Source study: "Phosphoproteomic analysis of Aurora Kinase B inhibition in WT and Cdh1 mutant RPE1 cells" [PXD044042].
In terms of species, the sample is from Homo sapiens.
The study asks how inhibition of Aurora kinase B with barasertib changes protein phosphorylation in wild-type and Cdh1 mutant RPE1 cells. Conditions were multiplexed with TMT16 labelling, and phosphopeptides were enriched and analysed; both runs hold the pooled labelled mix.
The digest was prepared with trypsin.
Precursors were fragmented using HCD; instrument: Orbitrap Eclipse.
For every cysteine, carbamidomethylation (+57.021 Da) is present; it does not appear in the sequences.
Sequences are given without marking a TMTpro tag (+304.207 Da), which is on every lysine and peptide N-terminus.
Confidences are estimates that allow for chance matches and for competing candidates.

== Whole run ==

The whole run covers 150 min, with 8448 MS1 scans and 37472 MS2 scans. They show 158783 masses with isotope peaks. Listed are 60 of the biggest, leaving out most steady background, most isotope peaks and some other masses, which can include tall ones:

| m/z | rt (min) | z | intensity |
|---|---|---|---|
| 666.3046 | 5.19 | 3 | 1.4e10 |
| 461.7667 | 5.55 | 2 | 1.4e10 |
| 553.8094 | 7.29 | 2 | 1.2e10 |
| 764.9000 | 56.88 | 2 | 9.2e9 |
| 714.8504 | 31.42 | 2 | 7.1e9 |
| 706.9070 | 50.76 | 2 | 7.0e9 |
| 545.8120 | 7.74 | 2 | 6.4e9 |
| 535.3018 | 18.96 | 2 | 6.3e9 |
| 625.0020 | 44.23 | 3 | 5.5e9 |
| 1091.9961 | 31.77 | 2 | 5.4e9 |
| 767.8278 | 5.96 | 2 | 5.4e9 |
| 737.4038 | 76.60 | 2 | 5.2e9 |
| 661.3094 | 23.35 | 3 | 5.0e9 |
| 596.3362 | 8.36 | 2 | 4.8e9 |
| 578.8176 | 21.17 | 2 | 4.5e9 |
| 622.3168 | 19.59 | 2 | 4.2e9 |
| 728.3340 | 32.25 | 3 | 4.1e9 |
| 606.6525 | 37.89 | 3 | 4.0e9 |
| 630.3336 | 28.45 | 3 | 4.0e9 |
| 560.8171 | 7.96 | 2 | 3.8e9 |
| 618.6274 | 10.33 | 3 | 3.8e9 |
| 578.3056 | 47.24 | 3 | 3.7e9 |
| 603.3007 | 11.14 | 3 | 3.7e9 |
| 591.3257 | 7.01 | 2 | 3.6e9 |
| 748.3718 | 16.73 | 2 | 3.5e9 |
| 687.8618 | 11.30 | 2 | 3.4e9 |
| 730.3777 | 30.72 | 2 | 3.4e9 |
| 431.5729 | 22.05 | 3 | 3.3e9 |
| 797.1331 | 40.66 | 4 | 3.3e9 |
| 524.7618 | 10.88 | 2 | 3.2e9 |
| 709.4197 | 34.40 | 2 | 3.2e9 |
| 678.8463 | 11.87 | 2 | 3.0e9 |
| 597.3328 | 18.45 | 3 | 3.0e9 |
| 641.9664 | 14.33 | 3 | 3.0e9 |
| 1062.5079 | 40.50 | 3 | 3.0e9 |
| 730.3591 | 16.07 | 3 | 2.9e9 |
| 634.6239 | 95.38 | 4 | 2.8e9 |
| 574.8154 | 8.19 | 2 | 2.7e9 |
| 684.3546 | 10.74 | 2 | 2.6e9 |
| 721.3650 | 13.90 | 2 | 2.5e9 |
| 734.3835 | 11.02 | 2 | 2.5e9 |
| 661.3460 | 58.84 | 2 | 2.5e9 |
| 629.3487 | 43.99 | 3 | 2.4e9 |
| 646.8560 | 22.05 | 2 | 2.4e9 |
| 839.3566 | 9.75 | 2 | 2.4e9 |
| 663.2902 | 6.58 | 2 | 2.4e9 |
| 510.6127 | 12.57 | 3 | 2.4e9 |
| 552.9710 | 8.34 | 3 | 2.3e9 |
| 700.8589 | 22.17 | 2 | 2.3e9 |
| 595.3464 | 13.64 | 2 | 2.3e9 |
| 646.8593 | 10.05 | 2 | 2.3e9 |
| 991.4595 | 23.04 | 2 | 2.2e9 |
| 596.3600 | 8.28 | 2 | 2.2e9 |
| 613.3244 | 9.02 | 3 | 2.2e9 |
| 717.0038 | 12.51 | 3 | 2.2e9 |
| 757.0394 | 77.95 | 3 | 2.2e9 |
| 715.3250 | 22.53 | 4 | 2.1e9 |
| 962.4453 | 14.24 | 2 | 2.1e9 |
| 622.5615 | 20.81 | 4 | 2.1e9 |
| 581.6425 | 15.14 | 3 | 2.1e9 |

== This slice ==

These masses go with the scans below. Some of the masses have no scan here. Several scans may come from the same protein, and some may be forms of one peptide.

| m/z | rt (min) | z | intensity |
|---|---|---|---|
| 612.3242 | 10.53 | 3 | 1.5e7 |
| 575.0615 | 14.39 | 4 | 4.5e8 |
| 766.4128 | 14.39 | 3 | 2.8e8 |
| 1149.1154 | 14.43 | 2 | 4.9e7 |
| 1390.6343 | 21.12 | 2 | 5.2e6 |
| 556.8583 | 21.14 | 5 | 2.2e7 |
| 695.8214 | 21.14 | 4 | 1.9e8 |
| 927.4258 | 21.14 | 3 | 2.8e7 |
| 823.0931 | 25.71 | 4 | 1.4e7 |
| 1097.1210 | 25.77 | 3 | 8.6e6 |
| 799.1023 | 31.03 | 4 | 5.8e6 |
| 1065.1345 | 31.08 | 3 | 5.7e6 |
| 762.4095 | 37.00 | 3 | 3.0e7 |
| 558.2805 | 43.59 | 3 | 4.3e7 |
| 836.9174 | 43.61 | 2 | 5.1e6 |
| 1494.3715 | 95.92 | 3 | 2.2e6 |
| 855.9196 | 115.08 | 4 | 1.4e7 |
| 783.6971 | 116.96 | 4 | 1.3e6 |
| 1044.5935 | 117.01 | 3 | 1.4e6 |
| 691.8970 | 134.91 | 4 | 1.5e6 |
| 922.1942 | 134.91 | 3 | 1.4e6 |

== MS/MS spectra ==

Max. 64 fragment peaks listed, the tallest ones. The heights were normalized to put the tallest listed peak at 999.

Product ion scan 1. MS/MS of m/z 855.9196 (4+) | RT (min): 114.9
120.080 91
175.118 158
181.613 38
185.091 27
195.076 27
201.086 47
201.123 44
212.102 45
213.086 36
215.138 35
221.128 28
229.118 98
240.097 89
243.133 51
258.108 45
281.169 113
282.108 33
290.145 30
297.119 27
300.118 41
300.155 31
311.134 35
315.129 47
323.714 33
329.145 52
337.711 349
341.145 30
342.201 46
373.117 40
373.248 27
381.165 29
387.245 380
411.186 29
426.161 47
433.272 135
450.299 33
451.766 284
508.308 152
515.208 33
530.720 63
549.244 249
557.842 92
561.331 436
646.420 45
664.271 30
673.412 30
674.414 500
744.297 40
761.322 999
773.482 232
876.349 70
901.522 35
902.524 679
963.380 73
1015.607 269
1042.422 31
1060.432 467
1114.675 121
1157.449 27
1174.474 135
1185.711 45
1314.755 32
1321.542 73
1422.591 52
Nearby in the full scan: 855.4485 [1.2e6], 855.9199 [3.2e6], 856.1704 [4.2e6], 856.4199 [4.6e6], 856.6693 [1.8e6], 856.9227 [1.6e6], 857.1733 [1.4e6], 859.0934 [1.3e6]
Annotation: 175.118 y1 +R, 290.145 y2 +D, 549.244 y4 +CV, 664.271 y5 +D, 761.322 y6 +P, 381.165 y6++, 876.349 y7 +D, 963.380 y8 +S, 1060.432 y9 +P, 530.720 y9++, 1174.474 y10 +N, 1321.542 y11 +F, 1422.591 y12 +T, 433.272 b1 +Q, 561.331 b2 +Q, 674.414 b3 +L, 773.482 b4 +V, 902.524 b5 +E, 1015.607 b6 +L, 1114.675 b7 +V, 1185.711 b8 +A, 1314.755 b9 +E, 744.297 y6-NH3, 1042.422 y9-H2O, 1157.449 y10-NH3, 646.420 a3, 185.091 int. PS, 201.086 int. AE, 201.123 int. VE-CO, 212.102 int. NP, 213.086 int. DP, 215.138 int. EL-CO, 229.118 int. VE, 240.097 int. EQ-H2O, 243.133 int. EL, 258.108 int. EQ, 282.108 int. PSD-H2O, 300.118 int. PSD, 300.155 int. VAE, 311.134 int. AEQ-H2O, 315.129 int. QAD, 329.145 int. AEQ, 342.201 int. LVE, 373.117 int. PDC, 120.080 imm. F
Peptide matches:
1. QQLVELVAEQADLEQTFNPSDPDCVDR - 0.99
From: Apoptosis inhibitor 5 (API5, Q9BZZ5)

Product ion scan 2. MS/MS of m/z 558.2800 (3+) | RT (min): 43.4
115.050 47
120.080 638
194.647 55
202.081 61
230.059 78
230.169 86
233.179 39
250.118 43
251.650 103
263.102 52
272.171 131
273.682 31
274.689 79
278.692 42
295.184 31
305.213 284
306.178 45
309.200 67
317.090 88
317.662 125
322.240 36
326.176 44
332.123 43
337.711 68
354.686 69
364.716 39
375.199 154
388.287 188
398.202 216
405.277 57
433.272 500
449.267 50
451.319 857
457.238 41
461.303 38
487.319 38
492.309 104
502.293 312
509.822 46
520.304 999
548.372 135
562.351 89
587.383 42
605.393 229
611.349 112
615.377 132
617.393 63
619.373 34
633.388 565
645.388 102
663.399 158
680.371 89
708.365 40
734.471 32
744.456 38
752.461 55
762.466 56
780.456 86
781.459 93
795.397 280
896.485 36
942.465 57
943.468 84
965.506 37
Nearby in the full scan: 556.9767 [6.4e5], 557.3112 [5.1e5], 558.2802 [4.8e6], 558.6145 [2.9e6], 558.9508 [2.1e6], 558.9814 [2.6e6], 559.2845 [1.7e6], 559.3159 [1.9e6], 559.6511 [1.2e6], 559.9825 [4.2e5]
Annotation: 451.319 y1 +K, 611.349 y2 +C, 306.178 y2++, 433.272 b1 +Q, 520.304 b2 +S, 633.388 b3 +L, 780.456 b4 +F, 680.371 y3-H3PO4, 795.397 y4-H3PO4, 398.202 y4-H3PO4++, 942.465 y5-H3PO4, 502.293 b2-H2O, 615.377 b3-H2O, 405.277 a1, 492.309 a2, 605.393 a3, 752.461 a4, 263.102 int. FD, 120.080 imm. F, 305.213 cleaved tag
Peptide matches:
1. QSLFDS(+79.97)CK - 0.99
From: Solute carrier family 15 member 4 (SLC15A4, Q8N697)

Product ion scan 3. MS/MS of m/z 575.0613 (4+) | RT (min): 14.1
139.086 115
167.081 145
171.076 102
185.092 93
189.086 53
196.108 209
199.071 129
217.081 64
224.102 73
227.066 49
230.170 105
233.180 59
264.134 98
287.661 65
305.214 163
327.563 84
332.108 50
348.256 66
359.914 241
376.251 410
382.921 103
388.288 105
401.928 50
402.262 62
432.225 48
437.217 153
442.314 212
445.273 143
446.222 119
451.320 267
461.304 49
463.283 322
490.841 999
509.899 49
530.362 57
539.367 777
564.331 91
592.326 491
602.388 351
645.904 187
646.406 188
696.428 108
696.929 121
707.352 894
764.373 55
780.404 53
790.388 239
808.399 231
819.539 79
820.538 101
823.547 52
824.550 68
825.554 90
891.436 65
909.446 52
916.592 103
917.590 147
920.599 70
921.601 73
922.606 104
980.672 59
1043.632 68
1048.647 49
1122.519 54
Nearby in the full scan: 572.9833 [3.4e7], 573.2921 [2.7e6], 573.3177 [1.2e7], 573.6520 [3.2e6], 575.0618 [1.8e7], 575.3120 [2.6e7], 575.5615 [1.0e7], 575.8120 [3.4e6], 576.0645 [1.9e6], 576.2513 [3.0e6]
Annotation: 451.320 y1 +K, 442.314 y2++ +K, 980.672 y3 +P, 490.841 y3++, 327.563 y3+++, 539.367 y4++ +P, 359.914 y4+++, 376.251 b1 +A, 463.283 b2 +S, 592.326 b3 +E, 707.352 b4 +D, 808.399 b5 +T, 909.446 b6 +T, 602.388 y6-H3PO4++, 645.904 y7-H3PO4++, 696.428 y8-H3PO4++, 445.273 b2-H2O, 790.388 b5-H2O, 891.436 b6-H2O, 1122.519 b9-H3PO4, 348.256 a1, 564.331 a3, 780.404 a5, 171.076 int. TS-H2O, 189.086 int. TS, 199.071 int. SE-H2O, 217.081 int. SE, 332.108 int. SED, 530.362 int. PK, 305.214 cleaved tag, 646.406 y7-H3PO4++ 13C, 696.929 y8-H3PO4++ 13C
Peptide matches:
1. ASEDTTSGS(+79.97)PPKK - 0.98
From: Apoptosis inhibitor 5 (API5, Q9BZZ5)

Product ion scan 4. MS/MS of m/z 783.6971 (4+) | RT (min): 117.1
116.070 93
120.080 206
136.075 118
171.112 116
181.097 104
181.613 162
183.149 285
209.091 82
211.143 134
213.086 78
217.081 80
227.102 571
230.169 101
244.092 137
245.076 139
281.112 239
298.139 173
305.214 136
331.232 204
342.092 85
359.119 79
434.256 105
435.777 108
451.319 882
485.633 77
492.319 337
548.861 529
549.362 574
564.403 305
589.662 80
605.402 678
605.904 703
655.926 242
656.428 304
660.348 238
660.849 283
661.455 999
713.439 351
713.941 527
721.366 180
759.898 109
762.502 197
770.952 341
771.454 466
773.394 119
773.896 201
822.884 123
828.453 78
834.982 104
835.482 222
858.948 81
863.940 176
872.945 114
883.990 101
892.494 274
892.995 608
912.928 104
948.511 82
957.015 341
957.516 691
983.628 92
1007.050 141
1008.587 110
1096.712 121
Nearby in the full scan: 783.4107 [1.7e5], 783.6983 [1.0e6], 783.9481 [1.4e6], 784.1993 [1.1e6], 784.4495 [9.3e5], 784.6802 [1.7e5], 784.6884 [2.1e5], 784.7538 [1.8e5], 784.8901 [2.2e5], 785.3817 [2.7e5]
Annotation: 451.319 y1 +K, 564.403 y2 +L, 661.455 y3 +P, 331.232 y3++, 762.502 y4 +T, 435.777 b5++, 983.628 b6 +L, 492.319 b6++, 1096.712 b7 +L, 548.861 b7++, 605.402 b8++ +L, 655.926 b9++ +T, 713.439 b10++ +D, 770.952 b11++ +D, 834.982 b12++ +Q, 892.494 b13++ +D, 957.015 b14++ +E, 883.990 b13-NH3++, 948.511 b14-NH3++, 359.119 int. DDQ, 305.214 cleaved tag, 549.362 b7++ 13C, 605.904 b8++ 13C, 656.428 b9++ 13C, 713.941 b10++ 13C, 771.454 b11++ 13C, 957.516 b14++ 13C
Peptide matches:
1. RPNVVLLLTDDQDEVLGGMTPLK - 0.99
From: N-acetylglucosamine-6-sulfatase (GNS, P15586)

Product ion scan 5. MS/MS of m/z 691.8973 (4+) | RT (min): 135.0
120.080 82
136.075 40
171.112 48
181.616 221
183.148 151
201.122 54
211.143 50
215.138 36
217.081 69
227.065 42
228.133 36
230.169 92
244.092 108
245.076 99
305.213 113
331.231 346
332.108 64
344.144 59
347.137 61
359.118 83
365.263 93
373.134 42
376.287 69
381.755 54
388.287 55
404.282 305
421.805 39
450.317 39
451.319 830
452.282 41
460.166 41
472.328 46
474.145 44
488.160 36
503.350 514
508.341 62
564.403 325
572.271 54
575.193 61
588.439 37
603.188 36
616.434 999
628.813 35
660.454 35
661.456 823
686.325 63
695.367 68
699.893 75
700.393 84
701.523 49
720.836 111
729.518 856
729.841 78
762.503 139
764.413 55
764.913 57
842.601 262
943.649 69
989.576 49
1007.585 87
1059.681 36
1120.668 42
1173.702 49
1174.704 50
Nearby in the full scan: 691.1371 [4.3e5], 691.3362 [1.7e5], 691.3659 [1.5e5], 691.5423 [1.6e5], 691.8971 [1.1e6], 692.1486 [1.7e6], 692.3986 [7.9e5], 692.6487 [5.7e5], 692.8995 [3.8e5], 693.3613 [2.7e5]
Against scan 4, the neutral mass is about 367.20 Da lighter. Shared peaks include that scan's y1, y2, y3, y3++ and y4. Moved by the same mass: that scan's b6 to 616.434 (b3 here), b7 to 729.518 (b4 here).
Annotation: 451.319 y1 +K, 564.403 y2 +L, 661.456 y3 +P, 331.231 y3++, 762.503 y4 +T, 381.755 y4++, 1007.585 y7 +GGM, 1120.668 y8 +L, 404.282 b1 +V, 503.350 b2 +V, 616.434 b3 +L, 729.518 b4 +L, 842.601 b5 +L, 943.649 b6 +T, 1173.702 b8 +DD, 989.576 y7-H2O, 376.287 a1, 588.439 a3, 701.523 a4, 171.112 int. LG, 183.148 int. PL-CO, 211.143 int. PL, 215.138 int. LT, 217.081 int. TD, 227.065 int. DE-H2O, 228.133 int. LGG, 244.092 int. DQ, 245.076 int. DE, 332.108 int. TDD, 344.144 int. DEV, 347.137 int. GGMT, 359.118 int. DDQ, 373.134 int. QDE, 460.166 int. TDDQ, 474.145 int. DDQD, 488.160 int. DQDE, 305.213 cleaved tag, 1174.704 b8 13C
Peptide matches:
1. VVLLLTDDQDEVLGGMTPLK - 0.99
From: N-acetylglucosamine-6-sulfatase (GNS, P15586)

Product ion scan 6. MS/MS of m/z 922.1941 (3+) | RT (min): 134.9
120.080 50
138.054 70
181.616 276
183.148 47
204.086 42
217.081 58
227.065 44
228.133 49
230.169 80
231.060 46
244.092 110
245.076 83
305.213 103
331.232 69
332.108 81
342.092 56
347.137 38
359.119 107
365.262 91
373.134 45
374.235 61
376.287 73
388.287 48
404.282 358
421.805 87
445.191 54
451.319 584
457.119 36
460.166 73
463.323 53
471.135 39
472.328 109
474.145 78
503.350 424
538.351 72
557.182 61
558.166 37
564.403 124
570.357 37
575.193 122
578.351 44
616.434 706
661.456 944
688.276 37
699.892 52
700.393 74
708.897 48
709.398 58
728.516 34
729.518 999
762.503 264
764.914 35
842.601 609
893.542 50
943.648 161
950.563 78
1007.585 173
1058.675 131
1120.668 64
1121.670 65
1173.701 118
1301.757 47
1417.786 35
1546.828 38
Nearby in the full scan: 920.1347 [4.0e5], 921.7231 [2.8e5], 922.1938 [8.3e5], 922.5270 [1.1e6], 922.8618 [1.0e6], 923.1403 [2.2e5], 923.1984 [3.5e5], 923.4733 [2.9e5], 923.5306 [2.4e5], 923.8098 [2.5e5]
The same neutral mass as scan 5, at another charge and at about the same time. Recurring here: scan 5's b8, y1, y2, y3, y3++, y4, y7 and y8.
Annotation: 451.319 y1 +K, 564.403 y2 +L, 661.456 y3 +P, 331.232 y3++, 762.503 y4 +T, 893.542 y5 +M, 950.563 y6 +G, 1007.585 y7 +G, 1120.668 y8 +L, 404.282 b1 +V, 503.350 b2 +V, 616.434 b3 +L, 729.518 b4 +L, 842.601 b5 +L, 943.648 b6 +T, 1058.675 b7 +D, 1173.701 b8 +D, 1301.757 b9 +Q, 376.287 a1, 217.081 int. TD, 227.065 int. DE-H2O, 228.133 int. LGG, 231.060 int. DD, 244.092 int. DQ, 245.076 int. DE, 332.108 int. TDD, 347.137 int. GGMT, 359.119 int. DDQ, 373.134 int. QDE, 445.191 int. LTDD, 460.166 int. TDDQ, 474.145 int. DDQD, 305.213 cleaved tag, 1121.670 y8 13C
Peptide matches:
1. VVLLLTDDQDEVLGGMTPLK - 0.99
From: N-acetylglucosamine-6-sulfatase (GNS, P15586)

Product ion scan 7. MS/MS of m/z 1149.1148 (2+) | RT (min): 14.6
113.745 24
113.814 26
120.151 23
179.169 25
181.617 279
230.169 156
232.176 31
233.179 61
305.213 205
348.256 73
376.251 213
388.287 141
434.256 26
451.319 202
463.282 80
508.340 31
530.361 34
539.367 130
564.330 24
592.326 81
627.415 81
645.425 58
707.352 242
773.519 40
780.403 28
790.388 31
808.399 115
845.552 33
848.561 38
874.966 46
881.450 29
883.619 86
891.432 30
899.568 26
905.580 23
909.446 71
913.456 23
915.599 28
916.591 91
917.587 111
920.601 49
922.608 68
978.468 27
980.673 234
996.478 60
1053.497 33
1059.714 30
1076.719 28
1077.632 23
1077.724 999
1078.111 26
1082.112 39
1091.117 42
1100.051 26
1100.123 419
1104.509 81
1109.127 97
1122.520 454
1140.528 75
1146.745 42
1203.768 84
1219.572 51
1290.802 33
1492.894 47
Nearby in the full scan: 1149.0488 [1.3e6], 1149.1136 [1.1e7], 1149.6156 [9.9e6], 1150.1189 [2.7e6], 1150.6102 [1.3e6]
The same neutral mass as scan 3, in a different charge state. The peaks in common include that scan's b1, b2, b3, b4, b5, b6, y1 and y3.
Annotation: 451.319 y1 +K, 883.619 y2 +K, 980.673 y3 +P, 1077.724 y4 +P, 376.251 b1 +A, 463.282 b2 +S, 592.326 b3 +E, 707.352 b4 +D, 808.399 b5 +T, 909.446 b6 +T, 996.478 b7 +S, 1053.497 b8 +G, 1059.714 y4-H2O, 1146.745 y5-H3PO4, 1203.768 y6-H3PO4, 1290.802 y7-H3PO4, 1492.894 y9-H3PO4, 790.388 b5-H2O, 891.432 b6-H2O, 978.468 b7-H2O, 1122.520 b9-H3PO4, 1219.572 b10-H3PO4, 874.966 b12-H3PO4++, 348.256 a1, 564.330 a3, 780.403 a5, 881.450 a6, 1100.123 prec-H3PO4++, 530.361 int. PK, 627.415 int. PPK, 305.213 cleaved tag
Peptide matches:
1. ASEDTTSGS(+79.97)PPKK - 0.99
From: Apoptosis inhibitor 5 (API5, Q9BZZ5)

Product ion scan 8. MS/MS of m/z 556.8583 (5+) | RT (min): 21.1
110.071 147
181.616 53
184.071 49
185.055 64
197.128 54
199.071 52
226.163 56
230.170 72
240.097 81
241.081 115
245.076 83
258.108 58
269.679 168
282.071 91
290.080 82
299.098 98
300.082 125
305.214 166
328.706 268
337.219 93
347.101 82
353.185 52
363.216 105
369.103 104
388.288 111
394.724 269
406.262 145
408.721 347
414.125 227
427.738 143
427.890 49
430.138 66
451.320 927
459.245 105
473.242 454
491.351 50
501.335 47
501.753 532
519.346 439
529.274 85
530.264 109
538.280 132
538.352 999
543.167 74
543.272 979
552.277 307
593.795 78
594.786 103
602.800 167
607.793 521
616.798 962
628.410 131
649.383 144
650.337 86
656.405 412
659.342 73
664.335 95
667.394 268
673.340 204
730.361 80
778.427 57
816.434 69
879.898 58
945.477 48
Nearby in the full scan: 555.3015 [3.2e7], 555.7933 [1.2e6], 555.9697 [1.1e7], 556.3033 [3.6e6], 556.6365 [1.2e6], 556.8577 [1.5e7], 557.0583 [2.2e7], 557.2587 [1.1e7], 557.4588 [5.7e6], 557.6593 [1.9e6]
Annotation: 451.320 y1 +K, 226.163 y1++, 538.352 y2 +S, 269.679 y2++, 667.394 y3 +E, 406.262 b1 +T, 519.346 b2 +L, 656.405 b3 +H, 328.706 b3++, 816.434 b4 +C, 408.721 b4++, 945.477 b5 +E, 473.242 b5++, 501.753 b6++ +G, 552.277 b7++ +T, 616.798 b8++ +E, 673.340 b9++ +I, 730.361 b10++ +N, 649.383 y3-H2O, 778.427 y4-NH3, 501.335 b2-H2O, 543.272 b7-H2O++, 607.793 b8-H2O++, 664.335 b9-H2O++, 879.898 b13-H3PO4++, 491.351 a2, 628.410 a3, 240.097 int. EQ-H2O, 245.076 int. DE, 258.108 int. EQ, 290.080 int. CE, 347.101 int. CEG, 110.071 imm. H, 305.214 cleaved tag
Peptide matches:
1. TLHCEGTEINS(+79.97)DDEQESK - 0.95
2. TLHCEGT(+79.97)EINSDDEQESK - 0.05
The fragments leave the site open.
From: Condensin complex subunit 3 (NCAPG, Q9BPX3)

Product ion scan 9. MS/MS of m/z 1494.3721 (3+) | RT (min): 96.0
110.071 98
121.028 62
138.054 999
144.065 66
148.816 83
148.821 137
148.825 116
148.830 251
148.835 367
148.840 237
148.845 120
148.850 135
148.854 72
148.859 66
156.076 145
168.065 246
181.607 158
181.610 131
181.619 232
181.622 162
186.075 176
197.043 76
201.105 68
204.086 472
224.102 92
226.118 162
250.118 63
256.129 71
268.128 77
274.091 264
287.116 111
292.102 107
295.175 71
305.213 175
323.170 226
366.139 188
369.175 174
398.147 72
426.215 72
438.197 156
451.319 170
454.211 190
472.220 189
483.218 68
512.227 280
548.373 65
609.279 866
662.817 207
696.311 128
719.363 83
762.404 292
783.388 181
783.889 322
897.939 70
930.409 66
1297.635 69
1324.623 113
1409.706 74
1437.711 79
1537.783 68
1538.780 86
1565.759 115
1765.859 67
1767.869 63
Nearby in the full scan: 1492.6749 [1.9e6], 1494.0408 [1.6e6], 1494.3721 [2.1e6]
Annotation: 1324.623 y10, 662.817 y10++, 1437.711 y11 +L, 719.363 y11++, 1565.759 y12 +Q, 783.388 y12++, 110.071 imm. H, 783.889 y12++ 13C
Peptide matches:
1. MSPLECSECFGDQLLHRTYTWQLTLHSRPNY(+79.97)TR - 0.35
2. MS(+79.97)PLECSECFGDQLLHRTYTWQLTLHSRPNYTR - 0.10
The fragments leave the site open.
From: Protein chibby homolog 2 (CBY2, Q8NA61), if the peptide is right

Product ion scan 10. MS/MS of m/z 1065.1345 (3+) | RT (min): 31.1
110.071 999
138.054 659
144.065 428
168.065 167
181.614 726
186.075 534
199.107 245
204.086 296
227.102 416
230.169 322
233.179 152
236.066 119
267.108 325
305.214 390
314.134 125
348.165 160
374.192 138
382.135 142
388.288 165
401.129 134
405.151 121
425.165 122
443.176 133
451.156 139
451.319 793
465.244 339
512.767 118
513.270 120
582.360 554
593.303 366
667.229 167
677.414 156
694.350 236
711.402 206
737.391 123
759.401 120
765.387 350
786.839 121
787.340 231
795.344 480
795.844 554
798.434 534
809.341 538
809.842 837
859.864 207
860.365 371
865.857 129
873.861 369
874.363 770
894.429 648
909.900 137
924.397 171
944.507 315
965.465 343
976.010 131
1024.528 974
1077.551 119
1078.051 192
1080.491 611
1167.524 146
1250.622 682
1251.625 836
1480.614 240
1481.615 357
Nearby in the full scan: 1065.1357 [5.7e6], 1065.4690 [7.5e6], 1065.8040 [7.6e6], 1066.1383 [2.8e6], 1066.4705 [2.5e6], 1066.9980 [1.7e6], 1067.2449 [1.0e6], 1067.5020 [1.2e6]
Annotation: 451.319 y1 +K, 582.360 y2 +M, 711.402 y3 +E, 798.434 y4 +S, 1024.528 y6 +PE, 512.767 y6++, 1250.622 y8 +PE, 465.244 b1 +C, 593.303 b2 +Q, 694.350 b3 +T, 765.387 b4 +A, 894.429 b5 +E, 965.465 b6 +A, 1080.491 b7 +D, 1167.524 b8 +S, 1480.614 b11-H3PO4, 809.341 b12-H3PO4++, 873.861 b13-H3PO4++, 737.391 a4, 199.107 int. PE-CO, 227.102 int. PE, 267.108 int. HE, 314.134 int. PES, 382.135 int. DHE, 443.176 int. EPES, 110.071 imm. H, 305.214 cleaved tag, 513.270 y6++ 13C, 809.842 b12-H3PO4++ 13C, 874.363 b13-H3PO4++ 13C, 1251.625 y8 13C, 1481.615 b11-H3PO4 13C
Peptide matches:
1. CQTAEADSES(+79.97)DHEVPEPESEMK - 0.95
2. CQTAEADS(+79.97)ESDHEVPEPESEMK - 0.05
The fragments leave the site open.
From: Condensin complex subunit 3 (NCAPG, Q9BPX3)

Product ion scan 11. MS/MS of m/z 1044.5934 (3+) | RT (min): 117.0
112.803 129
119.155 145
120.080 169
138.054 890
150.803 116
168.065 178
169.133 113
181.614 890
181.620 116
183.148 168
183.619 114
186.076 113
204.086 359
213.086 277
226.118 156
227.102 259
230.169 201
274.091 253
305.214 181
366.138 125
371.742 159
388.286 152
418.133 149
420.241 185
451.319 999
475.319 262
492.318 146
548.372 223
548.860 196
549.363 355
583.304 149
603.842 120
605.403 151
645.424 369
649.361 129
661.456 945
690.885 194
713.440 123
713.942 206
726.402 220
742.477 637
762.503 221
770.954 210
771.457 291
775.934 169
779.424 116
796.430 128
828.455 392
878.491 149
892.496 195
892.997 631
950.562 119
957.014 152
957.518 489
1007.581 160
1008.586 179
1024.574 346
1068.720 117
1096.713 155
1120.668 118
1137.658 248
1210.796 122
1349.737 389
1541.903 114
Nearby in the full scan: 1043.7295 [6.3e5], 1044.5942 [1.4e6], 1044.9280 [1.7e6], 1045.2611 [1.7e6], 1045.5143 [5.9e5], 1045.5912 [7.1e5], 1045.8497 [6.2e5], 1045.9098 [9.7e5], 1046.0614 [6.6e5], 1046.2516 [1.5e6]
Same neutral mass as scan 4, in a different charge state and at about the same time. Shared peaks include that scan's b8++, b10++, b11++, b13++, b14++, y1, y3 and y4.
Annotation: 451.319 y1 +K, 661.456 y3 +PL, 762.503 y4 +T, 950.562 y6 +GM, 1007.581 y7 +G, 1120.668 y8 +L, 796.430 y12++, 492.318 b6++, 1096.713 b7 +L, 548.860 b7++, 605.403 b8++ +L, 713.440 b10++ +TD, 770.954 b11++ +D, 892.496 b13++ +QD, 957.014 b14++ +E, 1068.720 a7, 305.214 cleaved tag, 713.942 b10++ 13C, 771.457 b11++ 13C, 1008.586 y7 13C
Peptide matches:
1. RPNVVLLLTDDQDEVLGGMTPLK - 0.98
From: N-acetylglucosamine-6-sulfatase (GNS, P15586)

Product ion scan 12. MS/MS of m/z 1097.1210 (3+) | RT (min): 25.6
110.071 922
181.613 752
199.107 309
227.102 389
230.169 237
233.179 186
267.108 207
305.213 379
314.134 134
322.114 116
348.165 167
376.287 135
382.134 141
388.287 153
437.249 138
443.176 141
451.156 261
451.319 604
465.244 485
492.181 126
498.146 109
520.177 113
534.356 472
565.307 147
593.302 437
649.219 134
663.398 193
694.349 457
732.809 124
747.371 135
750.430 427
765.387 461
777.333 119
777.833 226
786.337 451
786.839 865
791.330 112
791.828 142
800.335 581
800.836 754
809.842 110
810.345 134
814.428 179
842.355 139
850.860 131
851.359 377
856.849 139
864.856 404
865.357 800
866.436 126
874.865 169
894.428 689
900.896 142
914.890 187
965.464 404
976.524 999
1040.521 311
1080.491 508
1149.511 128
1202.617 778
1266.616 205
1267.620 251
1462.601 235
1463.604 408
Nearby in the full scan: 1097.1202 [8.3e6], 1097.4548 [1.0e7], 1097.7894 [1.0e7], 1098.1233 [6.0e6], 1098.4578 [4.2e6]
Relative to scan 10, the neutral mass is about 95.96 Da heavier. Shared peaks include that scan's b1, b2, b3, b4, b5, b6, b7 and y1.
Annotation: 451.319 y1 +K, 814.428 y4 +SEM(+15.99), 1040.521 y6 +PE, 1266.616 y8 +PE, 465.244 b1 +C, 593.302 b2 +Q, 694.349 b3 +T, 765.387 b4 +A, 894.428 b5 +E, 965.464 b6 +A, 1080.491 b7 +D, 534.356 y2-CH4SO, 663.398 y3-CH4SO, 750.430 y4-CH4SO, 976.524 y6-CH4SO, 1202.617 y8-CH4SO, 747.371 b4-H2O, 1149.511 b8-H3PO4, 437.249 a1, 565.307 a2, 866.436 a5, 314.134 int. PES, 382.134 int. DHE, 443.176 int. EPES, 110.071 imm. H, 305.213 cleaved tag, 1267.620 y8 13C
Peptide matches:
1. CQTAEADS(+79.97)ES(+79.97)DHEVPEPESEM(+15.99)K - 0.99
From: Condensin complex subunit 3 (NCAPG, Q9BPX3)

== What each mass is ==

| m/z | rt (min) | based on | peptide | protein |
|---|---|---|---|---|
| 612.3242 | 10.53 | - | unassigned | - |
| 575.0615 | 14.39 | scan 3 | ASEDTTSGS(+79.97)PPKK | API5 |
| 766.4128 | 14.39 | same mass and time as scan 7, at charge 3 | ASEDTTSGS(+79.97)PPKK | API5 |
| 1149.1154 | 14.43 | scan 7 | ASEDTTSGS(+79.97)PPKK | API5 |
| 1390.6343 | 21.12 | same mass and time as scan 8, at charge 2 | TLHCEGTEINS(+79.97)DDEQESK (site uncertain) | NCAPG |
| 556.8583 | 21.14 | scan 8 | TLHCEGTEINS(+79.97)DDEQESK (site uncertain) | NCAPG |
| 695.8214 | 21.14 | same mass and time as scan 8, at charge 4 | TLHCEGTEINS(+79.97)DDEQESK (site uncertain) | NCAPG |
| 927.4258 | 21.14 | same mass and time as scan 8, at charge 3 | TLHCEGTEINS(+79.97)DDEQESK (site uncertain) | NCAPG |
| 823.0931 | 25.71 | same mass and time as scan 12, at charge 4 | CQTAEADS(+79.97)ES(+79.97)DHEVPEPESEM(+15.99)K | NCAPG |
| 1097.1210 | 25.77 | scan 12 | CQTAEADS(+79.97)ES(+79.97)DHEVPEPESEM(+15.99)K | NCAPG |
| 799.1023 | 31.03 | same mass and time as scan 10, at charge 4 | CQTAEADSES(+79.97)DHEVPEPESEMK (site uncertain) | NCAPG |
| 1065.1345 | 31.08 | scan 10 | CQTAEADSES(+79.97)DHEVPEPESEMK (site uncertain) | NCAPG |
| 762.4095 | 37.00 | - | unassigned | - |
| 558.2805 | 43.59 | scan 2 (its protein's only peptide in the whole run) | QSLFDS(+79.97)CK | SLC15A4 (rests on one peptide) |
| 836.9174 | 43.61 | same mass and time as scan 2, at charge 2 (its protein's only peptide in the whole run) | QSLFDS(+79.97)CK | SLC15A4 (rests on one peptide) |
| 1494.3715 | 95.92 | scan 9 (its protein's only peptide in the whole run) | MSPLECSECFGDQLLHRTYTWQLTLHSRPNY(+79.97)TR (only a guess) | CBY2, if the peptide is right (rests on one peptide) |
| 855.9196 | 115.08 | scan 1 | QQLVELVAEQADLEQTFNPSDPDCVDR | API5 |
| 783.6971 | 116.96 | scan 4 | RPNVVLLLTDDQDEVLGGMTPLK | GNS |
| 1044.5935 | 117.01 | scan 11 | RPNVVLLLTDDQDEVLGGMTPLK | GNS |
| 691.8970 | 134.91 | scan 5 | VVLLLTDDQDEVLGGMTPLK | GNS |
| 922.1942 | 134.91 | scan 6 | VVLLLTDDQDEVLGGMTPLK | GNS |

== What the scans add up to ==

- Scans 1, 3 and 7: 2 peptides of Apoptosis inhibitor 5 (API5, Q9BZZ5). These scans cover residues 211-237 and 456-468 of its 524 residues.
- Scans 4, 5, 6 and 11: 2 peptides of N-acetylglucosamine-6-sulfatase (GNS, P15586). These scans cover residues 46-68 of its 552 residues.
- Scans 8, 10 and 12: 2 peptides of Condensin complex subunit 3 (NCAPG, Q9BPX3). These scans cover residues 664-681 and 966-987 of its 1015 residues.